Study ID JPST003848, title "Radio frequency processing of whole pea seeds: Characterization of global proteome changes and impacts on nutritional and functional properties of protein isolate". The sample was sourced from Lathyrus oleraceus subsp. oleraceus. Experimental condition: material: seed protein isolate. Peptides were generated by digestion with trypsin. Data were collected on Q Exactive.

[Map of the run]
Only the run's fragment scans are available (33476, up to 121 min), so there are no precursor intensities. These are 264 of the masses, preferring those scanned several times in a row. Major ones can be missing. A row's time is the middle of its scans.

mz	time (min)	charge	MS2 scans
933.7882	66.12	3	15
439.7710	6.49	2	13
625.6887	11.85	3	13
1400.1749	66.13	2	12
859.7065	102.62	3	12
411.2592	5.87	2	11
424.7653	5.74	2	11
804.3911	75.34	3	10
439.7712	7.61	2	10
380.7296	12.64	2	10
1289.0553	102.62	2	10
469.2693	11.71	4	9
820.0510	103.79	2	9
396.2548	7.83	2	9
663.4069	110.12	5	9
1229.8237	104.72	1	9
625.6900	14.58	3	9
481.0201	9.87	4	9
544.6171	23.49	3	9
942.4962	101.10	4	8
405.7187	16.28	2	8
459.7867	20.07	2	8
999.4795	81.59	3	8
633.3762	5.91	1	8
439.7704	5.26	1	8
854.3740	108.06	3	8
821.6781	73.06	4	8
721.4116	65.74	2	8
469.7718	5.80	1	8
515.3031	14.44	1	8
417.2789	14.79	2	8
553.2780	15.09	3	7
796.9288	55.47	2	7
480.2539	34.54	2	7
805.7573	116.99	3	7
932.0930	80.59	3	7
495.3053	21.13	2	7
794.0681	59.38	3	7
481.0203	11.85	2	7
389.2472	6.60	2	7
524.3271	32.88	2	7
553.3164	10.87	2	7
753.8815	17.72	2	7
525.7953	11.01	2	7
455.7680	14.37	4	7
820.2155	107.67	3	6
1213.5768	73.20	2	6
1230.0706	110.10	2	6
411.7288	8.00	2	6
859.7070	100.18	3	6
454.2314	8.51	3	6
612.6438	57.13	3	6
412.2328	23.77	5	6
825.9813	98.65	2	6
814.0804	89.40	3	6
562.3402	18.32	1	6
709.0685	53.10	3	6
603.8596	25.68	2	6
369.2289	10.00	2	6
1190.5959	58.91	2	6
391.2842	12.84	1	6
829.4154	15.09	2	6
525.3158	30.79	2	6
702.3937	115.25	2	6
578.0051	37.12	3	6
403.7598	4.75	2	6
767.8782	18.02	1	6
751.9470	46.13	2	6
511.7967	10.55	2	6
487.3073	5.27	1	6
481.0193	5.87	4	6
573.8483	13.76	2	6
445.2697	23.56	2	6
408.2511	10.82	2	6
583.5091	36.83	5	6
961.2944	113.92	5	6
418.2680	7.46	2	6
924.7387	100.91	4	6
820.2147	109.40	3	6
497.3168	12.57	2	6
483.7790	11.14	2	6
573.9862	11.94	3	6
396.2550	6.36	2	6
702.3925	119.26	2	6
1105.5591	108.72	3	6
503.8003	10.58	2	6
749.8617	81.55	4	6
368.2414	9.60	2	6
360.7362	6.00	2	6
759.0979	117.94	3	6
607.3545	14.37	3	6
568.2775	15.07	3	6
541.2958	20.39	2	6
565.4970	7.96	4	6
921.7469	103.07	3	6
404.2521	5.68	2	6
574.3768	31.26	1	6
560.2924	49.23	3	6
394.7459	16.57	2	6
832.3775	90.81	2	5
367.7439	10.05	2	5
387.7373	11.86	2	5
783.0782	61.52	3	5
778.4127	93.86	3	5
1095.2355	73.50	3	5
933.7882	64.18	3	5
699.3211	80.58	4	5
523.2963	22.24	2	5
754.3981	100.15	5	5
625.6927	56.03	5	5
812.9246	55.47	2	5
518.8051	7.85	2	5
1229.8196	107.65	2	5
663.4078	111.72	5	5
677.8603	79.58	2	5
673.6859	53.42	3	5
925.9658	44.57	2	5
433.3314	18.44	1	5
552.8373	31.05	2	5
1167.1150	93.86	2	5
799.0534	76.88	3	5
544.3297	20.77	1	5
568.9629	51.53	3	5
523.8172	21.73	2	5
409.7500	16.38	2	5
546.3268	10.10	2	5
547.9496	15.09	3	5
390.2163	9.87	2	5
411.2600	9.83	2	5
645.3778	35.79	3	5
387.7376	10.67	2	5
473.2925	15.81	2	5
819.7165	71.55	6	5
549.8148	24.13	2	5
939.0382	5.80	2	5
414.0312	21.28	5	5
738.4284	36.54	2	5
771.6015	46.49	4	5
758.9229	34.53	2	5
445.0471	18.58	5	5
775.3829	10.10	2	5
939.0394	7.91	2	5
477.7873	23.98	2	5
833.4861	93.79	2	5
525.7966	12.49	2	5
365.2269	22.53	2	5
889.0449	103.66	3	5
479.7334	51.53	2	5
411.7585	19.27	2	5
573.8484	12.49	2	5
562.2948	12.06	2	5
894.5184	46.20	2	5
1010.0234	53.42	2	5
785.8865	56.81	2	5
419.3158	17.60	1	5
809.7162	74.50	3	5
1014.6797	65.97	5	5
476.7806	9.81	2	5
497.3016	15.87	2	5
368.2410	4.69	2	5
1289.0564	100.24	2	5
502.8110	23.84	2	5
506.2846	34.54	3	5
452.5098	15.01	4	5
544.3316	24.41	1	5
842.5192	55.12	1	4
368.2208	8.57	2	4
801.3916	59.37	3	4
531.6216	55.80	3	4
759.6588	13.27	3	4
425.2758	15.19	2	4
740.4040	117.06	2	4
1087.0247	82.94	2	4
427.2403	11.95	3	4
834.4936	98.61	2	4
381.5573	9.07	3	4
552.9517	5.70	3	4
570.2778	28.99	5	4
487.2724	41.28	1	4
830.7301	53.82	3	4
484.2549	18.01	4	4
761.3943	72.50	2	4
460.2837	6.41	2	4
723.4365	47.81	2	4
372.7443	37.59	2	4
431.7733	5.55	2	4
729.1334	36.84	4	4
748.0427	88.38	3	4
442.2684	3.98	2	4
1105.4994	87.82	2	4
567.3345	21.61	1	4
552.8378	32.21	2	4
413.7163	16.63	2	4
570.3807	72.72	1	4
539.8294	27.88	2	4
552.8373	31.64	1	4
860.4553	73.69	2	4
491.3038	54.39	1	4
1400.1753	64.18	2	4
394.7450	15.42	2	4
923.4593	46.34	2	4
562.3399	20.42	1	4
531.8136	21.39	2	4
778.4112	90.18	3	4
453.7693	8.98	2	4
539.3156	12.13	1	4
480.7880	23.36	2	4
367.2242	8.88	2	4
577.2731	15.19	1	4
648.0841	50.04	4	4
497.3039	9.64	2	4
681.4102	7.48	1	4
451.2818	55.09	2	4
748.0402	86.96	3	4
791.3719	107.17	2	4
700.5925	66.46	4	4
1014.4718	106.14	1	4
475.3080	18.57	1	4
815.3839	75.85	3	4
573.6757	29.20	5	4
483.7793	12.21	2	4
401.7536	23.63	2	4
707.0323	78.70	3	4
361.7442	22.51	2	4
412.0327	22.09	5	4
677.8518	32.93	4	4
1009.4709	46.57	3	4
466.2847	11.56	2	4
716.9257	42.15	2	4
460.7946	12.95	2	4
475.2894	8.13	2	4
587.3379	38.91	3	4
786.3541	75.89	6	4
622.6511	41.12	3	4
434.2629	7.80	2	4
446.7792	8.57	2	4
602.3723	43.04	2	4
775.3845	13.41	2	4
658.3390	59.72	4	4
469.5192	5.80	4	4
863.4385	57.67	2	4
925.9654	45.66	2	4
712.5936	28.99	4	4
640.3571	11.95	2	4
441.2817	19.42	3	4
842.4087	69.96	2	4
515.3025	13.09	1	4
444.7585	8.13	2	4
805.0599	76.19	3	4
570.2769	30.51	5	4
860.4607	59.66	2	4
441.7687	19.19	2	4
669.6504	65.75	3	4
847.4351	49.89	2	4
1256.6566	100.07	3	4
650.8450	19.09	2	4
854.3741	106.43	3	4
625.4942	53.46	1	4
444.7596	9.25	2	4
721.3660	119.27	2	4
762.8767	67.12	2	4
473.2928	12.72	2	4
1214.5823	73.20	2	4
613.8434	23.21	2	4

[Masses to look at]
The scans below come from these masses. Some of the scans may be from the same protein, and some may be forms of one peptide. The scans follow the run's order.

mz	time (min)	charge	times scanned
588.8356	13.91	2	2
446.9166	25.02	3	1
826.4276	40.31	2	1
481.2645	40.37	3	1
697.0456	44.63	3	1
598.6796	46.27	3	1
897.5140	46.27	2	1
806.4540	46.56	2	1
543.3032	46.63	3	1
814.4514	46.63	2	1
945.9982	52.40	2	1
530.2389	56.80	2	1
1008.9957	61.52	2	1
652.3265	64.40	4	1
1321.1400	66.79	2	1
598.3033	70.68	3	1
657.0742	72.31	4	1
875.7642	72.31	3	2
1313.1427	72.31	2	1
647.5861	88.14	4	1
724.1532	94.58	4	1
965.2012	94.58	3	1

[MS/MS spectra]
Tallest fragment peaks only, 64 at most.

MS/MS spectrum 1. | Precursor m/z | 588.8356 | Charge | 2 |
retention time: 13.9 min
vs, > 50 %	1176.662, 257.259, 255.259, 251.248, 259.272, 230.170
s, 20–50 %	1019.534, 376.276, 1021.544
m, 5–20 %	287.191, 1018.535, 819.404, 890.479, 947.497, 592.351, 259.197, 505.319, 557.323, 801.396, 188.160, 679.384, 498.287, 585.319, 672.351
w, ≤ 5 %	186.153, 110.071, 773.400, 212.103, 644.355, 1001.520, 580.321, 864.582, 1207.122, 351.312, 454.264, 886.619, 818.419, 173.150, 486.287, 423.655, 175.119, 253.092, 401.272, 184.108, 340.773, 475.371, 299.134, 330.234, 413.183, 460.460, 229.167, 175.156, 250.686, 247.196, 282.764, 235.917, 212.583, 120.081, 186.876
Fragment assignments: {"y(1) +K(+229.16)": 376.28, "y(2) +E": 505.32, "y(3) +S": 592.35, "y(4) +S": 679.38, "y(6) +PN": 890.48, "b(1) +(+229.16)-G": 287.19, "b(3) +PN": 498.29, "b(4) +S": 585.32, "b(5) +S": 672.35, "b(6) +E": 801.40, "a(1)": 259.20, "a(4)": 557.32, "a(5)": 644.36, "a(6)": 773.40, "p-NH3^2": 580.32, "p": 1176.66, "tag ion": 230.17}
ID: (+229.16)-GPNSSEK(+229.16) - good
From: 40S ribosomal protein S30 (KIW84_042219, A0A9D4XDT3)

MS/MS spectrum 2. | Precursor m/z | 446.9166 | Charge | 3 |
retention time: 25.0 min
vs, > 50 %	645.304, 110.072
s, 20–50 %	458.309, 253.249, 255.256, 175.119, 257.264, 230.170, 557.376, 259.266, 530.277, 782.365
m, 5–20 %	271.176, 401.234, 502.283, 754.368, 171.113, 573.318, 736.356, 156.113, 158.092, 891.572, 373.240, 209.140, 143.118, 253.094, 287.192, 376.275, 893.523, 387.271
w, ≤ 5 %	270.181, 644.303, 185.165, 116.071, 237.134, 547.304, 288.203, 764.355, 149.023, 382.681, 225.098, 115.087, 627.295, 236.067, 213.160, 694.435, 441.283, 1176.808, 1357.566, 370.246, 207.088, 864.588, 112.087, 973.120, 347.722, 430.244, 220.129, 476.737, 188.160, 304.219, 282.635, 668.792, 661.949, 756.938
Fragment assignments: {"y(1) +R": 175.12, "y(2) +I": 288.20, "y(3) +V": 387.27, "y(4) +A": 458.31, "y(5) +V": 557.38, "y(6) +H": 694.44, "y(6)^2": 347.72, "b(1) +(+229.16)-G": 287.19, "b(2) +N": 401.23, "b(3) +E": 530.28, "b(4) +D": 645.30, "b(5) +H": 782.37, "b(7)^2 +VA": 476.74, "y(1)-NH3": 158.09, "y(2)-NH3": 271.18, "y(3)-NH3": 370.25, "y(4)-NH3": 441.28, "b(4)-H2O": 627.30, "b(5)-H2O": 764.36, "b(5)-H2O^2": 382.68, "a(2)": 373.24, "a(3)": 502.28, "a(5)": 754.37, "VA-CO internal": 143.12, "VA internal": 171.11, "VI-CO internal": 185.17, "HV-CO internal": 209.14, "VI internal": 213.16, "DH-CO internal": 225.10, "HV internal": 237.13, "DH internal": 253.09, "VAV internal": 270.18, "Imm-H": 110.07, "Imm-R-NH3": 112.09, "tag ion": 230.17}
ID: (+229.16)-GNEDHVAVIR - firm
From: 14-3-3-like protein (P46266)

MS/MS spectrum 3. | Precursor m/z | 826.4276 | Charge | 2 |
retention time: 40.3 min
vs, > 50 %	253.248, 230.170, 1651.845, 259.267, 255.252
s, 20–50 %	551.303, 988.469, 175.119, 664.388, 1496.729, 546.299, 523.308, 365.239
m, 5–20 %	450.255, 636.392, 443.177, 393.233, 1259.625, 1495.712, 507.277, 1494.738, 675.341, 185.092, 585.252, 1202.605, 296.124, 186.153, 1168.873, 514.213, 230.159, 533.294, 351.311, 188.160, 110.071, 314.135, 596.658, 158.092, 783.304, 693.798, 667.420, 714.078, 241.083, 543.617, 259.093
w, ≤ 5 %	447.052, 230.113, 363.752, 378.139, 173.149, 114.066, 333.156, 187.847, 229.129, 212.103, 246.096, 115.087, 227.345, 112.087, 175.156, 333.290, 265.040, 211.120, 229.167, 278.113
Fragment assignments: {"y(1) +R": 175.12, "y(6)": 546.30, "y(7) +E": 675.34, "y(10) +PSE": 988.47, "y(12) +TL": 1202.61, "y(13) +G": 1259.63, "b(1) +(+229.16)-Y": 393.23, "b(2) +G": 450.26, "b(3) +T": 551.30, "b(4) +L": 664.39, "y(1)-NH3": 158.09, "y(2)-NH3": 229.13, "b(3)-H2O": 533.29, "a(1)": 365.24, "a(3)": 523.31, "a(4)": 636.39, "p": 1651.85, "AAS-H2O internal": 212.10, "AAS internal": 230.11, "PSE-H2O internal": 296.12, "PSE internal": 314.14, "PSEE internal": 443.18, "PSEEA internal": 514.21, "PSEEAA internal": 585.25, "Imm-R-NH3": 112.09, "tag ion": 230.17}
ID: (+229.16)-YGTLPSEEAASAAR - firm
From: WPP domain-containing protein (KIW84_051413, A0A9D4WM09)

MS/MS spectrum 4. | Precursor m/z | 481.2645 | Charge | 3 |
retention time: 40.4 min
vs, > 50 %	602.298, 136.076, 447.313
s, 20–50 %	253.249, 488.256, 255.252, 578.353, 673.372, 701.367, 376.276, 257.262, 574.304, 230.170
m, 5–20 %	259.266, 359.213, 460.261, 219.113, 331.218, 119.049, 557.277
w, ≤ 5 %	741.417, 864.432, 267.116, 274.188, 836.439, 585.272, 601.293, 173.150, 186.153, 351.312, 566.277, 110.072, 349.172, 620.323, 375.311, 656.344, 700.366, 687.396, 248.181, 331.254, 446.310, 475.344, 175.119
Fragment assignments: {"y(1) +K(+229.16)": 376.28, "y(2) +A": 447.31, "y(3) +M": 578.35, "y(4) +Y": 741.42, "b(1) +(+229.16)-E": 359.21, "b(2) +E": 488.26, "b(3) +N": 602.30, "b(4) +V": 701.37, "b(5) +Y": 864.43, "b(3)-NH3": 585.27, "a(1)": 331.22, "a(2)": 460.26, "a(3)": 574.30, "a(4)": 673.37, "a(5)": 836.44, "Imm-Y": 136.08, "tag ion": 230.17}
ID: (+229.16)-EENVYMAK(+229.16) - firm
From: 14-3-3-like protein (P46266)

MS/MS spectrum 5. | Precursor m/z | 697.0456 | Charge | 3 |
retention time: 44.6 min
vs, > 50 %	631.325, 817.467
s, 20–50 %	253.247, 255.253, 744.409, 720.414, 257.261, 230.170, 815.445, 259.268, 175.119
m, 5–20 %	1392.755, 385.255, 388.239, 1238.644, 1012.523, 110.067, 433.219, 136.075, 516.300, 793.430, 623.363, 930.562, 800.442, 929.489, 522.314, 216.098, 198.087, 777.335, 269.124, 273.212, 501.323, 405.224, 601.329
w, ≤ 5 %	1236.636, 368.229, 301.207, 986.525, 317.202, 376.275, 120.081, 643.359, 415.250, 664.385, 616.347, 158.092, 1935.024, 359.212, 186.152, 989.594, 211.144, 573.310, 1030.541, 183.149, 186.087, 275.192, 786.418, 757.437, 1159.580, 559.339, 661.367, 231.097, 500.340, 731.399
Fragment assignments: {"y(1) +R": 175.12, "y(3) +PI": 385.26, "y(4) +H": 522.31, "y(5) +T": 623.36, "y(6) +P": 720.41, "y(7) +P": 817.47, "b(1) +(+229.16)-S": 317.20, "b(2) +A": 388.24, "b(3) +Q": 516.30, "b(4) +D": 631.33, "b(5) +I": 744.41, "b(6) +A": 815.45, "b(7) +N": 929.49, "b(8) +T": 1030.54, "b(9) +E": 1159.58, "y(1)-NH3": 158.09, "y(3)-NH3": 368.23, "y(7)-NH3": 800.44, "b(8)-H2O": 1012.52, "LP-CO internal": 183.15, "AN internal": 186.09, "NT-H2O internal": 198.09, "LP internal": 211.14, "NT internal": 216.10, "TE internal": 231.10, "PPTH internal": 433.22, "PPTHPI internal": 643.36, "tag ion": 230.17}
ID: (+229.16)-SAQDIANTELPPTHPIR - firm
From: a variant or close relative of 14-3-3-like protein (P46266)

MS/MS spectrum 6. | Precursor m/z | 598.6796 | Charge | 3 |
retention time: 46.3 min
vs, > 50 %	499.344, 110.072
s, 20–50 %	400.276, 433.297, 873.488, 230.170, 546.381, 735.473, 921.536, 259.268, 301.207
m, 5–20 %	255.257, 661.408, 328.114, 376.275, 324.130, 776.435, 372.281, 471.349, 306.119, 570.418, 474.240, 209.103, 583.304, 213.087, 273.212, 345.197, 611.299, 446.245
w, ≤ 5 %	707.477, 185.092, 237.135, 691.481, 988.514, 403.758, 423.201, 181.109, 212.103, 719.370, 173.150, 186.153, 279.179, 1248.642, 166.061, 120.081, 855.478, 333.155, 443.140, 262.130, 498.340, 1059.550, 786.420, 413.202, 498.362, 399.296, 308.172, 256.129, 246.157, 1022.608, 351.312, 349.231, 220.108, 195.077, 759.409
Fragment assignments: {"y(1) +K(+229.16)": 376.28, "y(2) +G": 433.30, "y(3) +L": 546.38, "y(4) +D": 661.41, "y(5) +D": 776.44, "y(6) +P": 873.49, "y(7) +D": 988.51, "y(8) +A": 1059.55, "b(1) +(+229.16)-A": 301.21, "b(2) +V": 400.28, "b(3) +V": 499.34, "b(5) +VH": 735.47, "b(6)^2 +A": 403.76, "b(7) +D": 921.54, "b(10) +PDD": 1248.64, "y(5)-NH3": 759.41, "y(6)-H2O": 855.48, "a(1)": 273.21, "a(2)": 372.28, "a(3)": 471.35, "a(5)": 707.48, "HA-CO internal": 181.11, "DP-CO internal": 185.09, "HA internal": 209.10, "DP internal": 213.09, "VH internal": 237.14, "VHA internal": 308.17, "HAD internal": 324.13, "DPD internal": 328.11, "VHAD internal": 423.20, "DPDD internal": 443.14, "Imm-H": 110.07, "tag ion": 230.17}
ID: (+229.16)-AVVVHADPDDLGK(+229.16) - firm
From: Superoxide dismutase [Cu-Zn] (SODCC, Q02610)

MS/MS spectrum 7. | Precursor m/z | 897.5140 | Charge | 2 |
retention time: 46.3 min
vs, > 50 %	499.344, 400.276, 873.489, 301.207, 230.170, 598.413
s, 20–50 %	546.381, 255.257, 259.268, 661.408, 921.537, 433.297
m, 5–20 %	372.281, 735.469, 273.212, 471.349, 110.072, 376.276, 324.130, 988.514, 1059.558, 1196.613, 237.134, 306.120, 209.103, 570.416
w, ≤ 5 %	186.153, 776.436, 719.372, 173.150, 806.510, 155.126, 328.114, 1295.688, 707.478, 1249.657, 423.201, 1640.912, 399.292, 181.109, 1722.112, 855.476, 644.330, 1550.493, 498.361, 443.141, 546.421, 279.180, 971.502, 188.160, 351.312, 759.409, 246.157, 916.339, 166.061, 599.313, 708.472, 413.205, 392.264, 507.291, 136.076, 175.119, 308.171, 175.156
The same neutral mass as scan 6, in a different charge state and at about the same time. Recurring here: scan 6's y(1), y(2), y(3), y(4), y(5), y(6), y(7) and y(8).
Fragment assignments: {"y(1) +K(+229.16)": 376.28, "y(2) +G": 433.30, "y(3) +L": 546.38, "y(4) +D": 661.41, "y(5) +D": 776.44, "y(6) +P": 873.49, "y(7) +D": 988.51, "y(8) +A": 1059.56, "y(9) +H": 1196.61, "y(10) +V": 1295.69, "b(1) +(+229.16)-A": 301.21, "b(2) +V": 400.28, "b(3) +V": 499.34, "b(4) +V": 598.41, "b(5) +H": 735.47, "b(6) +A": 806.51, "b(7) +D": 921.54, "y(5)-NH3": 759.41, "y(6)-H2O": 855.48, "a(1)": 273.21, "a(2)": 372.28, "a(3)": 471.35, "a(4)": 570.42, "a(5)": 707.48, "HA-CO internal": 181.11, "HA internal": 209.10, "VH internal": 237.13, "VHA internal": 308.17, "HAD internal": 324.13, "DPD internal": 328.11, "VHAD internal": 423.20, "DPDD internal": 443.14, "Imm-H": 110.07, "tag ion": 230.17}
ID: (+229.16)-AVVVHADPDDLGK(+229.16) - firm
From: Superoxide dismutase [Cu-Zn] (SODCC, Q02610)

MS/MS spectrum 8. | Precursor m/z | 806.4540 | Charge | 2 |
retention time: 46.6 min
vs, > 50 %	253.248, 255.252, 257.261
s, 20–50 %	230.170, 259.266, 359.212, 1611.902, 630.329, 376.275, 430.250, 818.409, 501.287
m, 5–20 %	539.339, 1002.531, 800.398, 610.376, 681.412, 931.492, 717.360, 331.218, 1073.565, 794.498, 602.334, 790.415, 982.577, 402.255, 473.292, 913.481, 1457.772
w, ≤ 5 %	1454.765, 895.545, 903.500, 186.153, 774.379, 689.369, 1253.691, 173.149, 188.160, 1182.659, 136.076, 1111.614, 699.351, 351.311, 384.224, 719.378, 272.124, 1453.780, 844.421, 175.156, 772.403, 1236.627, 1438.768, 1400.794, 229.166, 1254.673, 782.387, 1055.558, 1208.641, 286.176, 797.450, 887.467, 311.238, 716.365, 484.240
Fragment assignments: {"y(1) +K(+229.16)": 376.28, "y(2) +Y": 539.34, "y(3) +A": 610.38, "y(4) +A": 681.41, "y(5) +L": 794.50, "y(6) +T": 895.55, "y(7) +S": 982.58, "y(8) +E": 1111.61, "y(9) +A": 1182.66, "y(10) +A": 1253.69, "b(1) +(+229.16)-E": 359.21, "b(2) +A": 430.25, "b(3) +A": 501.29, "b(4) +E": 630.33, "b(5) +S": 717.36, "b(6) +T": 818.41, "b(7) +L": 931.49, "b(8) +A": 1002.53, "b(9) +A": 1073.57, "b(10) +Y": 1236.63, "b(5)-H2O": 699.35, "b(6)-H2O": 800.40, "b(7)-H2O": 913.48, "b(9)-H2O": 1055.56, "a(1)": 331.22, "a(2)": 402.26, "a(3)": 473.29, "a(4)": 602.33, "a(5)": 689.37, "a(6)": 790.42, "a(7)": 903.50, "a(10)": 1208.64, "p-H2O^2": 797.45, "p": 1611.90, "AAE internal": 272.12, "TLA internal": 286.18, "Imm-Y": 136.08, "tag ion": 230.17}
ID: (+229.16)-EAAESTLAAYK(+229.16) - firm
From: a variant or close relative of 14-3-3-like protein (P46266)

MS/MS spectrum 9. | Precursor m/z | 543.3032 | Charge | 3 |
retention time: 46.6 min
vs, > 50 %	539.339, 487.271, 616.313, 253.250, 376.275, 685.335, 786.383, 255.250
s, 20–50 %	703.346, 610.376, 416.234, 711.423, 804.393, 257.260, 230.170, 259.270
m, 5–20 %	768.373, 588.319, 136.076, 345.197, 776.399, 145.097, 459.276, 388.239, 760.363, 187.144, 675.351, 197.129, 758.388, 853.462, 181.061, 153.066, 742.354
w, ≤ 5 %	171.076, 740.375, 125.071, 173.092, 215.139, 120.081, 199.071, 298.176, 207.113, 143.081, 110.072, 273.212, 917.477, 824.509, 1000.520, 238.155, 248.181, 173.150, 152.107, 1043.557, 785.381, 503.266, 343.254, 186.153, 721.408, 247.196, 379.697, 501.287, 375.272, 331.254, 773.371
Fragment assignments: {"y(1) +K(+229.16)": 376.28, "y(2) +Y": 539.34, "y(3) +A": 610.38, "y(4) +T": 711.42, "y(5) +L": 824.51, "b(1) +(+229.16)-D": 345.20, "b(2) +A": 416.23, "b(3) +A": 487.27, "b(4) +E": 616.31, "b(5) +S": 703.35, "b(6) +T": 804.39, "b(7) +L": 917.48, "b(5)-H2O": 685.34, "b(6)-H2O": 786.38, "b(8)-H2O": 1000.52, "a(2)": 388.24, "a(3)": 459.28, "a(4)": 588.32, "a(5)": 675.35, "a(6)": 776.40, "AA internal": 143.08, "TA-CO internal": 145.10, "TA internal": 173.09, "TL-CO internal": 187.14, "TL-H2O internal": 197.13, "TL internal": 215.14, "Imm-Y": 136.08, "tag ion": 230.17}
ID: (+229.16)-DAAESTLTAYK(+229.16) - firm
From: a variant or close relative of 14-3-3-like protein (P46266)

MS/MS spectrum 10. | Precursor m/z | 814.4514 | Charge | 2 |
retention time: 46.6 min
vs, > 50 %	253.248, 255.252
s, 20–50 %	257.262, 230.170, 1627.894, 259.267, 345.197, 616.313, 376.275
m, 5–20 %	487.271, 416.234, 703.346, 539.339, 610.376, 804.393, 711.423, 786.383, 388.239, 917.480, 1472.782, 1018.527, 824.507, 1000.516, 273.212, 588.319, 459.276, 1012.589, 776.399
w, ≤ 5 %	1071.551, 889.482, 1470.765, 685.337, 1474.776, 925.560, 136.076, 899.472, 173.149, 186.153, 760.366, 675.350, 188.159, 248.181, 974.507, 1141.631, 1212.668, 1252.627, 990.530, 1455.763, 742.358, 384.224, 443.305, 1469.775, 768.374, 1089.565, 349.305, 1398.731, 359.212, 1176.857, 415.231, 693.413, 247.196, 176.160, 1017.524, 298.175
Same neutral mass as scan 9, at another charge and at about the same time. Recurring here: that scan's b(5), b(6), b(7), y(1), y(2), y(3), y(4) and y(5).
Fragment assignments: {"y(1) +K(+229.16)": 376.28, "y(2) +Y": 539.34, "y(3) +A": 610.38, "y(4) +T": 711.42, "y(5) +L": 824.51, "y(6) +T": 925.56, "y(7) +S": 1012.59, "y(8) +E": 1141.63, "y(9) +A": 1212.67, "b(1) +(+229.16)-D": 345.20, "b(2) +A": 416.23, "b(3) +A": 487.27, "b(4) +E": 616.31, "b(5) +S": 703.35, "b(6) +T": 804.39, "b(7) +L": 917.48, "b(8) +T": 1018.53, "b(9) +A": 1089.57, "b(10) +Y": 1252.63, "y(4)-H2O": 693.41, "b(5)-H2O": 685.34, "b(6)-H2O": 786.38, "b(7)-H2O": 899.47, "b(8)-H2O": 1000.52, "b(9)-H2O": 1071.55, "a(2)": 388.24, "a(3)": 459.28, "a(4)": 588.32, "a(5)": 675.35, "a(6)": 776.40, "a(7)": 889.48, "a(8)": 990.53, "p": 1627.89, "Imm-Y": 136.08, "tag ion": 230.17}
ID: (+229.16)-DAAESTLTAYK(+229.16) - firm
From: a variant or close relative of 14-3-3-like protein (P46266)

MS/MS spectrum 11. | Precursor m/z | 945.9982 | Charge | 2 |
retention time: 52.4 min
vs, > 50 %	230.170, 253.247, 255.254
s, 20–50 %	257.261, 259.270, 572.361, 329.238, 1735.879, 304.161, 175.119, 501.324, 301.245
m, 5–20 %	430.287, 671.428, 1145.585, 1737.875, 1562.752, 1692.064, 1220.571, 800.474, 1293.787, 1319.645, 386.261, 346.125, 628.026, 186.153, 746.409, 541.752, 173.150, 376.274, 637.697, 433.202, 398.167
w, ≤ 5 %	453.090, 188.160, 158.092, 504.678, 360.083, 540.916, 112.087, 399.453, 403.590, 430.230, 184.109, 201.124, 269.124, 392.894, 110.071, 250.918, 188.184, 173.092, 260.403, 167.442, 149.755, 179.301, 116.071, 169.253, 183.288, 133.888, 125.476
Fragment assignments: {"y(1) +R": 175.12, "y(2) +E": 304.16, "y(3) +E": 433.20, "y(6) +LTV": 746.41, "y(10)": 1220.57, "y(11) +V": 1319.65, "y(14) +TAA": 1562.75, "b(1) +(+229.16)-V": 329.24, "b(2) +T": 430.29, "b(3) +A": 501.32, "b(4) +A": 572.36, "b(5) +V": 671.43, "b(6) +E": 800.47, "b(9) +SEE": 1145.59, "y(1)-NH3": 158.09, "a(1)": 301.25, "ESE internal": 346.13, "Imm-R-NH3": 112.09, "tag ion": 230.17}
ID: (+229.16)-VTAAVESEELTVEER - firm
From: a variant or close relative of 14-3-3-like protein (P46266)

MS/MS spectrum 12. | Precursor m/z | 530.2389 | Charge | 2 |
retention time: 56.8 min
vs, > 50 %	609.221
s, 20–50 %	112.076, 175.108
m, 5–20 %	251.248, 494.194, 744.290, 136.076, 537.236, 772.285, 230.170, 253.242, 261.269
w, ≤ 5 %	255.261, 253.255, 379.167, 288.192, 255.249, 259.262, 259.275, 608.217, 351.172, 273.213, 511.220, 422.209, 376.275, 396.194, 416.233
Fragment assignments: no assignments
ID: none found

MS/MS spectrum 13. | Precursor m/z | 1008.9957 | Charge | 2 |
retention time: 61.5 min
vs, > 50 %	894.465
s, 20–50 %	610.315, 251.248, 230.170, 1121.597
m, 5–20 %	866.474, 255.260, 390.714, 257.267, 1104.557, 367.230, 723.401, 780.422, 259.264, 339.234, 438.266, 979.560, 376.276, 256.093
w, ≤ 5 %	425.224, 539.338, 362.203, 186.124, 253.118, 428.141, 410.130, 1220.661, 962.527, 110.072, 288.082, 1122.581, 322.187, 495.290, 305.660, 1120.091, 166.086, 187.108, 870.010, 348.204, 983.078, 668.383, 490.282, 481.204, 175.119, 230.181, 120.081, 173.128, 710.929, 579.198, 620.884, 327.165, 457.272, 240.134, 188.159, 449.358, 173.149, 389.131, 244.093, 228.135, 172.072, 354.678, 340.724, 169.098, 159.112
Fragment assignments: {"y(1) +F": 166.09, "y(2) +S": 253.12, "b(1) +(+229.16)-H": 367.23, "b(2) +A": 438.27, "b(3) +G": 495.29, "b(4) +D": 610.32, "b(5) +L": 723.40, "b(6) +G": 780.42, "b(7) +N": 894.47, "b(9) +IN": 1121.60, "b(10) +V": 1220.66, "b(9)-NH3": 1104.56, "a(1)": 339.23, "a(7)": 866.47, "VS-CO internal": 159.11, "VS-H2O internal": 169.10, "GN internal": 172.07, "VS internal": 187.11, "NI internal": 228.14, "AGD internal": 244.09, "GDD internal": 288.08, "DDGT internal": 389.13, "Imm-H": 110.07, "Imm-F": 120.08, "tag ion": 230.17}
ID: (+229.16)-HAGDLGNINVGDDGTVSF - firm
From: Superoxide dismutase [Cu-Zn] (SODCC, Q02610)

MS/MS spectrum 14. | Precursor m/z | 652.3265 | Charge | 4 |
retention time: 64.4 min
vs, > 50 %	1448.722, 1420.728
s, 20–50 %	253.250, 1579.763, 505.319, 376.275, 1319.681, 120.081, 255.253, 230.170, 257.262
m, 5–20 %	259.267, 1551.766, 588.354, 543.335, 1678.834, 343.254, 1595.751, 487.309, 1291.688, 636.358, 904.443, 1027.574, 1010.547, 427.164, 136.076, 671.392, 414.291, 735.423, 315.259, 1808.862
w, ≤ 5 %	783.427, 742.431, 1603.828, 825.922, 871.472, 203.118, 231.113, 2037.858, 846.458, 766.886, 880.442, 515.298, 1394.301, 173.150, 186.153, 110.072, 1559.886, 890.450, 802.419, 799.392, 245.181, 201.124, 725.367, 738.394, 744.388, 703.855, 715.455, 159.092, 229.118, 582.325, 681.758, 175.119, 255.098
Fragment assignments: {"y(1) +K(+229.16)": 376.28, "y(2) +E": 505.32, "y(3) +M": 636.36, "y(4) +F": 783.43, "b(1) +(+229.16)-L": 343.25, "b(2) +A": 414.29, "b(3) +E": 543.34, "b(4) +Q": 671.39, "b(5) +A": 742.43, "b(6) +E": 871.47, "b(7) +R": 1027.57, "b(9) +YE": 1319.68, "b(10) +E": 1448.72, "b(11) +M(+15.99)": 1595.75, "y(2)-H2O": 487.31, "b(7)-NH3": 1010.55, "a(1)": 315.26, "a(9)": 1291.69, "a(10)": 1420.73, "VE-CO internal": 201.12, "VE internal": 229.12, "Imm-F": 120.08, "Imm-Y": 136.08, "tag ion": 230.17}
ID: (+229.16)-LAEQAERYEEM(+15.99)VEFMEK(+229.16) - good
From: 14-3-3-like protein (P46266)

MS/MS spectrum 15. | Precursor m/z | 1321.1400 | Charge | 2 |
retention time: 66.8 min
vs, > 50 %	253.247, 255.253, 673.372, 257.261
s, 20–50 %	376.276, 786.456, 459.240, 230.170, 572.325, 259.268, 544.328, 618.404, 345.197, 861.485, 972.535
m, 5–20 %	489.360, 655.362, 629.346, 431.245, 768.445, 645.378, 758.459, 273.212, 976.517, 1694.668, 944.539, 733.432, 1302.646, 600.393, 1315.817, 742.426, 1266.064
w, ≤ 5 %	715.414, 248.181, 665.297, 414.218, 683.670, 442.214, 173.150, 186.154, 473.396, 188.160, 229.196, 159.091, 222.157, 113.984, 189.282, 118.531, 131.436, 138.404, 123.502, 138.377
Fragment assignments: {"y(1) +K(+229.16)": 376.28, "y(2) +I": 489.36, "y(3) +E": 618.40, "y(4) +D": 733.43, "y(6) +GA": 861.49, "y(7) +D": 976.52, "b(1) +(+229.16)-D": 345.20, "b(2) +N": 459.24, "b(3) +L": 572.33, "b(4) +T": 673.37, "b(5) +L": 786.46, "b(6) +W": 972.54, "y(3)-H2O": 600.39, "y(4)-H2O": 715.41, "y(10)-CH4SO": 1302.65, "b(2)-NH3": 442.21, "b(4)-H2O": 655.36, "b(5)-H2O": 768.45, "a(2)": 431.25, "a(3)": 544.33, "a(4)": 645.38, "a(5)": 758.46, "a(6)": 944.54, "Imm-W": 159.09, "tag ion": 230.17}
ID: (+229.16)-DNLTLWTSDM(+15.99)QDDGADEIK(+229.16) - firm
From: 14-3-3-like protein (P46266)

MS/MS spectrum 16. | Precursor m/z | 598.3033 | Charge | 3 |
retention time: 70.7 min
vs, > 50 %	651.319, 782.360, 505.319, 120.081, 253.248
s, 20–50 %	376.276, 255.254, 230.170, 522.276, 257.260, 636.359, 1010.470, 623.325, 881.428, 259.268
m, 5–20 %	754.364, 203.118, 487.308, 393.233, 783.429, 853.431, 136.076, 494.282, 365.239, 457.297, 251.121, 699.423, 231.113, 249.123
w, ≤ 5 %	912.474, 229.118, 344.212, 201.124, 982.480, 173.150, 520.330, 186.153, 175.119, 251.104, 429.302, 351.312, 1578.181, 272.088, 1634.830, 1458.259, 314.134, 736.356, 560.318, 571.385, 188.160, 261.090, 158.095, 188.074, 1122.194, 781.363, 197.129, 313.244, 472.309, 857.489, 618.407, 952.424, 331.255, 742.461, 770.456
Compared with scan 14, this peptide measures about 813.39 Da lighter. Shared peaks include that scan's y(1), y(2), y(3) and y(4). Shifted by that mass: scan 14's b(11) to 782.36 (b(4) here).
Fragment assignments: {"y(1) +K(+229.16)": 376.28, "y(2) +E": 505.32, "y(3) +M": 636.36, "y(4) +F": 783.43, "y(5) +E": 912.47, "b(1) +(+229.16)-Y": 393.23, "b(2) +E": 522.28, "b(3) +E": 651.32, "b(4) +M": 782.36, "b(5) +V": 881.43, "b(6) +E": 1010.47, "y(2)-H2O": 487.31, "a(1)": 365.24, "a(2)": 494.28, "a(3)": 623.33, "a(4)": 754.36, "a(5)": 853.43, "a(6)": 982.48, "VE-CO internal": 201.12, "VE internal": 229.12, "EM internal": 261.09, "Imm-F": 120.08, "Imm-Y": 136.08, "tag ion": 230.17}
ID: (+229.16)-YEEMVEFMEK(+229.16) - firm
From: 14-3-3-like protein (P46266)

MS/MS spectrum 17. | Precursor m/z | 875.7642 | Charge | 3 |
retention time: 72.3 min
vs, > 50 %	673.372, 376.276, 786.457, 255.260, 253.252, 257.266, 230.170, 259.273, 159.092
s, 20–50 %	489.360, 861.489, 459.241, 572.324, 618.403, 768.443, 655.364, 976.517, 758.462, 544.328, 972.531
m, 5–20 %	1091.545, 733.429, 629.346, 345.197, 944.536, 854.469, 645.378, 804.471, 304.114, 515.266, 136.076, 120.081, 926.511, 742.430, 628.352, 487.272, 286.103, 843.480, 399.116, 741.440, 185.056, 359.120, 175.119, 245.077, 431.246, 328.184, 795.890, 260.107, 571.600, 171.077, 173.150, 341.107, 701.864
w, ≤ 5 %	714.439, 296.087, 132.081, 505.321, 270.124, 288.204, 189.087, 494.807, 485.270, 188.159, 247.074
Against scan 15, this peptide measures about 15.99 Da lighter. Shared peaks include that scan's b(5), b(6), y(1), y(2), y(3), y(4), y(6) and y(7).
Fragment assignments: {"y(1) +K(+229.16)": 376.28, "y(2) +I": 489.36, "y(3) +E": 618.40, "y(4) +D": 733.43, "y(5) +A": 804.47, "y(6) +G": 861.49, "y(6)^2": 431.25, "y(7) +D": 976.52, "y(8) +D": 1091.55, "b(1) +(+229.16)-D": 345.20, "b(2) +N": 459.24, "b(3) +L": 572.32, "b(4) +T": 673.37, "b(5) +L": 786.46, "b(6) +W": 972.53, "y(6)-H2O": 843.48, "b(4)-H2O": 655.36, "b(5)-H2O": 768.44, "a(3)": 544.33, "a(4)": 645.38, "a(5)": 758.46, "a(6)": 944.54, "TS-H2O internal": 171.08, "TS internal": 189.09, "DE internal": 245.08, "DM internal": 247.07, "MQ internal": 260.11, "TSD-H2O internal": 286.10, "TSD internal": 304.11, "QDD internal": 359.12, "Imm-W": 159.09, "tag ion": 230.17}
ID: (+229.16)-DNLTLWTSDMQDDGADEIK(+229.16) - firm
From: 14-3-3-like protein (P46266)

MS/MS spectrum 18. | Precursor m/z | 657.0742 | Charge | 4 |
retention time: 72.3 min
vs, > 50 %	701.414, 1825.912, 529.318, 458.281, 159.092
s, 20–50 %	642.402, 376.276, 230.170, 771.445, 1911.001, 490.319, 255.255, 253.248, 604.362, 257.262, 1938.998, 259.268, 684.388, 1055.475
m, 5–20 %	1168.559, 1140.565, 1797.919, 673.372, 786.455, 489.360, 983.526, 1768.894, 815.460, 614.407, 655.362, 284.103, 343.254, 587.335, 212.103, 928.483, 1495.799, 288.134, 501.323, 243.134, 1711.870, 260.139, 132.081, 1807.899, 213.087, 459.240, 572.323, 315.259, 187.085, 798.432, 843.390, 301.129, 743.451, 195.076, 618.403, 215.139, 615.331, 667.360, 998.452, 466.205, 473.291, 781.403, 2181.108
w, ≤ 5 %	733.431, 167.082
The same neutral mass as scan 17, in a different charge state and at about the same time. Recurring here: scan 17's b(2), b(3), b(4), b(5), y(1), y(2), y(3) and y(4).
Fragment assignments: {"y(1) +K(+229.16)": 376.28, "y(2) +I": 489.36, "y(3) +E": 618.40, "y(4) +D": 733.43, "b(2) +(+229.16)-DN": 459.24, "b(3) +L": 572.32, "b(4) +T": 673.37, "b(5) +L": 786.46, "b(4)-H2O": 655.36, "Imm-W": 159.09, "tag ion": 230.17}
ID: (+229.16)-DNLTLWTSDMQDDGADEIK(+229.16) - good
From: 14-3-3-like protein (P46266)
Likely co-fragmented peptide: (+229.16)-LDALEPDNRIESEGGLIETWNPNNK(+229.16), 5+, precursor 657.35. Ions: b(2) 458.28, y(2) 490.32, b(3) 529.32, y(3) 604.36, b(4) 642.40, y(4) 701.41, b(5) 771.45, y(5) 815.46, b(7) 983.53, b(11) 1495.80, b(13) 1711.87, b(14) 1768.89, b(15) 1825.91, b(16) 1939.00

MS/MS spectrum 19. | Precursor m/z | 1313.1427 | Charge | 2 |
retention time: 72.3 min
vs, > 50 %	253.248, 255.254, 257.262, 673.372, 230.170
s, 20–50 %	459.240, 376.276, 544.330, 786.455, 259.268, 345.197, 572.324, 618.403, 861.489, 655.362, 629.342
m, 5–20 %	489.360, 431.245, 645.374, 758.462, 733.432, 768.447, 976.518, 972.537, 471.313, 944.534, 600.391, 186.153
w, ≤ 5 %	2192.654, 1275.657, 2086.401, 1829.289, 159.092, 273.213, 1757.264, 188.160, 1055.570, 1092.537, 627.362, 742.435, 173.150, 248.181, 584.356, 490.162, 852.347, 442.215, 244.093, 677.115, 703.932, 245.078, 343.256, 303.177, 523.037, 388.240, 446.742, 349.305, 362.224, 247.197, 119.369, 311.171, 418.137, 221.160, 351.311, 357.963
Same neutral mass as scan 17, at another charge and at about the same time. Shared peaks include scan 17's b(5), b(6), y(1), y(2), y(3), y(4), y(6) and y(7).
Fragment assignments: {"y(1) +K(+229.16)": 376.28, "y(2) +I": 489.36, "y(3) +E": 618.40, "y(4) +D": 733.43, "y(6) +GA": 861.49, "y(7) +D": 976.52, "b(1) +(+229.16)-D": 345.20, "b(2) +N": 459.24, "b(3) +L": 572.32, "b(4) +T": 673.37, "b(5) +L": 786.46, "b(6) +W": 972.54, "y(3)-H2O": 600.39, "b(2)-NH3": 442.22, "b(4)-H2O": 655.36, "b(5)-H2O": 768.45, "b(7)-H2O": 1055.57, "a(2)": 431.25, "a(3)": 544.33, "a(4)": 645.37, "a(5)": 758.46, "QD internal": 244.09, "DE internal": 245.08, "DMQD internal": 490.16, "Imm-W": 159.09, "tag ion": 230.17}
ID: (+229.16)-DNLTLWTSDMQDDGADEIK(+229.16) - firm
From: 14-3-3-like protein (P46266)

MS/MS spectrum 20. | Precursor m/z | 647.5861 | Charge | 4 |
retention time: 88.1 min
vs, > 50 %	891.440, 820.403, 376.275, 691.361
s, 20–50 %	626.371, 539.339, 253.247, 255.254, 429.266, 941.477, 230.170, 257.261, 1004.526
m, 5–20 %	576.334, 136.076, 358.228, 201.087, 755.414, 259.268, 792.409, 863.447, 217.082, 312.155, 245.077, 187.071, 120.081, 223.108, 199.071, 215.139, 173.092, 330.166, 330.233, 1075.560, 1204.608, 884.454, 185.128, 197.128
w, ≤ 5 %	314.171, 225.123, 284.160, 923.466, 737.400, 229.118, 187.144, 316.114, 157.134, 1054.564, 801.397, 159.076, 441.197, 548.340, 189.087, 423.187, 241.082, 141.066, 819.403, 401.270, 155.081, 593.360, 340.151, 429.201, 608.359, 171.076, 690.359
Fragment assignments: {"y(1) +K(+229.16)": 376.28, "y(2) +Y": 539.34, "y(3) +S": 626.37, "y(4) +E": 755.41, "y(5) +E": 884.45, "y(6) +G": 941.48, "y(7) +L": 1054.56, "y(12)^2": 792.41, "b(1) +(+229.16)-Q": 358.23, "b(2) +A": 429.27, "b(3) +F": 576.33, "b(4) +D": 691.36, "b(5) +E": 820.40, "b(6) +A": 891.44, "b(7) +I": 1004.53, "b(8) +A": 1075.56, "b(9) +E": 1204.61, "y(3)-H2O": 608.36, "y(4)-H2O": 737.40, "y(6)-H2O": 923.47, "a(1)": 330.23, "a(2)": 401.27, "a(3)": 548.34, "a(6)": 863.45, "AI-CO internal": 157.13, "GE-CO internal": 159.08, "EA-CO internal": 173.09, "AI internal": 185.13, "GE internal": 187.07, "TL-CO internal": 187.14, "DT-CO internal": 189.09, "TL-H2O internal": 197.13, "DT-H2O internal": 199.07, "EA internal": 201.09, "TL internal": 215.14, "DT internal": 217.08, "LD internal": 229.12, "DE internal": 245.08, "LDT-H2O internal": 312.16, "EAI internal": 314.17, "DEA internal": 316.11, "LDT internal": 330.17, "DEAI internal": 429.20, "Imm-F": 120.08, "Imm-Y": 136.08, "tag ion": 230.17}
ID: (+229.16)-QAFDEAIAELDTLGEESYK(+229.16) - firm
From: 14-3-3-like protein (P46266)

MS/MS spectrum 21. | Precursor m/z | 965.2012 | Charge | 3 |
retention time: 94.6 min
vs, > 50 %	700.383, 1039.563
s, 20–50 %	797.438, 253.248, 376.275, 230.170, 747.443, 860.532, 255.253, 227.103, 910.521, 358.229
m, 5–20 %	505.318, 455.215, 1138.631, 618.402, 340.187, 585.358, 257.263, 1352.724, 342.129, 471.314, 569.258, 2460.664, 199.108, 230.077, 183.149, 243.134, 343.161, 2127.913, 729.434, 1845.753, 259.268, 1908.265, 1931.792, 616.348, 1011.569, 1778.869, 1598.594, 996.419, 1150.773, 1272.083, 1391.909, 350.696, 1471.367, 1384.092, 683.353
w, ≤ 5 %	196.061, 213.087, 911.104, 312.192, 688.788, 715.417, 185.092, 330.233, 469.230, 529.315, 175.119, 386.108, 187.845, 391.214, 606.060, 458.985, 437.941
Fragment assignments: {"y(1) +K(+229.16)": 376.28, "y(2) +E": 505.32, "y(3) +L": 618.40, "y(4) +E": 747.44, "y(5) +I": 860.53, "b(1) +(+229.16)-Q": 358.23, "b(2) +L": 471.31, "b(3) +N": 585.36, "b(4) +D": 700.38, "b(5) +P": 797.44, "b(6) +L": 910.52, "b(7) +E": 1039.56, "b(8) +V": 1138.63, "b(10) +VD": 1352.72, "y(4)-H2O": 729.43, "b(4)-NH3": 683.35, "a(1)": 330.23, "a(7)": 1011.57, "DP-CO internal": 185.09, "PE-CO internal": 199.11, "DP internal": 213.09, "PE internal": 227.10, "ND internal": 230.08, "LE internal": 243.13, "PLE internal": 340.19, "DPE internal": 342.13, "LND internal": 343.16, "DPLE internal": 455.22, "PEIDN internal": 569.26, "tag ion": 230.17}
ID: (+229.16)-QLNDPLEVVDPEIDNIIELEK(+229.16) - firm
From: Serine hydroxymethyltransferase (KIW84_022037, A0A9D4YA55)

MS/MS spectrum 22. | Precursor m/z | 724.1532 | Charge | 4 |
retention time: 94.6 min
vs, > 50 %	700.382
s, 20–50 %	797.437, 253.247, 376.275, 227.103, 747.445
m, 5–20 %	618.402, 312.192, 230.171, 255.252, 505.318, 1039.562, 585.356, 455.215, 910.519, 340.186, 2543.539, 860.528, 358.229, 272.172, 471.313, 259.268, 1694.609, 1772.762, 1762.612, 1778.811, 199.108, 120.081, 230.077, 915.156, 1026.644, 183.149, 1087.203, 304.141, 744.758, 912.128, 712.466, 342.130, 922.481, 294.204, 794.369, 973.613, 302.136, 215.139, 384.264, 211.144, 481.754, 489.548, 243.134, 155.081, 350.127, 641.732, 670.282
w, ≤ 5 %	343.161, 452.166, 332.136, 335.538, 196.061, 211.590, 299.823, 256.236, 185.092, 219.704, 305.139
Same neutral mass as scan 21, in a different charge state and at about the same time. Recurring here: that scan's b(5), b(6), b(7), y(1), y(2), y(3), y(4) and y(5).
Fragment assignments: {"y(1) +K(+229.16)": 376.28, "y(2) +E": 505.32, "y(3) +L": 618.40, "y(4) +E": 747.45, "y(5) +I": 860.53, "y(6) +I": 973.61, "b(1) +(+229.16)-Q": 358.23, "b(2) +L": 471.31, "b(3) +N": 585.36, "b(4) +D": 700.38, "b(5) +P": 797.44, "b(6) +L": 910.52, "b(7) +E": 1039.56, "PL-CO internal": 183.15, "PE-CO internal": 199.11, "PL internal": 211.14, "LE-CO internal": 215.14, "PE internal": 227.10, "ND internal": 230.08, "LE internal": 243.13, "PLE internal": 340.19, "DPE internal": 342.13, "LND internal": 343.16, "DPLE internal": 455.22, "tag ion": 230.17}
ID: (+229.16)-QLNDPLEVVDPEIDNIIELEK(+229.16) - firm
From: Serine hydroxymethyltransferase (KIW84_022037, A0A9D4YA55)

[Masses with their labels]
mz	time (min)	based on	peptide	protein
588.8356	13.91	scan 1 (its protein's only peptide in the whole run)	(+229.16)-GPNSSEK(+229.16)	40S ribosomal protein S30 (A0A9D4XDT3) (rests on one peptide)
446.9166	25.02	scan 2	(+229.16)-GNEDHVAVIR	14-3-3-like protein (P46266)
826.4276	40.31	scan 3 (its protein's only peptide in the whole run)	(+229.16)-YGTLPSEEAASAAR	WPP domain-containing protein (A0A9D4WM09) (rests on one peptide)
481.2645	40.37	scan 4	(+229.16)-EENVYMAK(+229.16)	14-3-3-like protein (P46266)
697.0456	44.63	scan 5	(+229.16)-SAQDIANTELPPTHPIR	a variant or close relative of 14-3-3-like protein (P46266)
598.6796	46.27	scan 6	(+229.16)-AVVVHADPDDLGK(+229.16)	SODCC
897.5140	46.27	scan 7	(+229.16)-AVVVHADPDDLGK(+229.16)	SODCC
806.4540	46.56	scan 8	(+229.16)-EAAESTLAAYK(+229.16)	a variant or close relative of 14-3-3-like protein (P46266)
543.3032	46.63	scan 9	(+229.16)-DAAESTLTAYK(+229.16)	a variant or close relative of 14-3-3-like protein (P46266)
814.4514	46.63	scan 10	(+229.16)-DAAESTLTAYK(+229.16)	a variant or close relative of 14-3-3-like protein (P46266)
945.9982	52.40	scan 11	(+229.16)-VTAAVESEELTVEER	a variant or close relative of 14-3-3-like protein (P46266)
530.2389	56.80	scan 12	not assigned	-
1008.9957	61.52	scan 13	(+229.16)-HAGDLGNINVGDDGTVSF	SODCC
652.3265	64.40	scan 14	(+229.16)-LAEQAERYEEM(+15.99)VEFMEK(+229.16)	14-3-3-like protein (P46266)
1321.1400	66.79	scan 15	(+229.16)-DNLTLWTSDM(+15.99)QDDGADEIK(+229.16)	14-3-3-like protein (P46266)
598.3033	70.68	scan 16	(+229.16)-YEEMVEFMEK(+229.16)	14-3-3-like protein (P46266)
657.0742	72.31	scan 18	(+229.16)-DNLTLWTSDMQDDGADEIK(+229.16)	14-3-3-like protein (P46266)
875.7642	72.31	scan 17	(+229.16)-DNLTLWTSDMQDDGADEIK(+229.16)	14-3-3-like protein (P46266)
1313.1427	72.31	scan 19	(+229.16)-DNLTLWTSDMQDDGADEIK(+229.16)	14-3-3-like protein (P46266)
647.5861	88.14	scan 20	(+229.16)-QAFDEAIAELDTLGEESYK(+229.16)	14-3-3-like protein (P46266)
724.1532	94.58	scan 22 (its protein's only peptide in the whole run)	(+229.16)-QLNDPLEVVDPEIDNIIELEK(+229.16)	Serine hydroxymethyltransferase (A0A9D4YA55) (rests on one peptide)
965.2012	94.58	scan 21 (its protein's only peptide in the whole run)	(+229.16)-QLNDPLEVVDPEIDNIIELEK(+229.16)	Serine hydroxymethyltransferase (A0A9D4YA55) (rests on one peptide)

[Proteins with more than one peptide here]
- Scans 2, 4, 5, 8, 9, 10, 11, 14, 15, 16, 17, 18, 19 and 20: 10 peptides of 14-3-3-like protein (P46266) or of its close relatives.
- Scans 6, 7 and 13: 2 peptides of Superoxide dismutase [Cu-Zn] (SODCC, Q02610). These scans cover residues 79-96 and 115-127 of its 152 residues.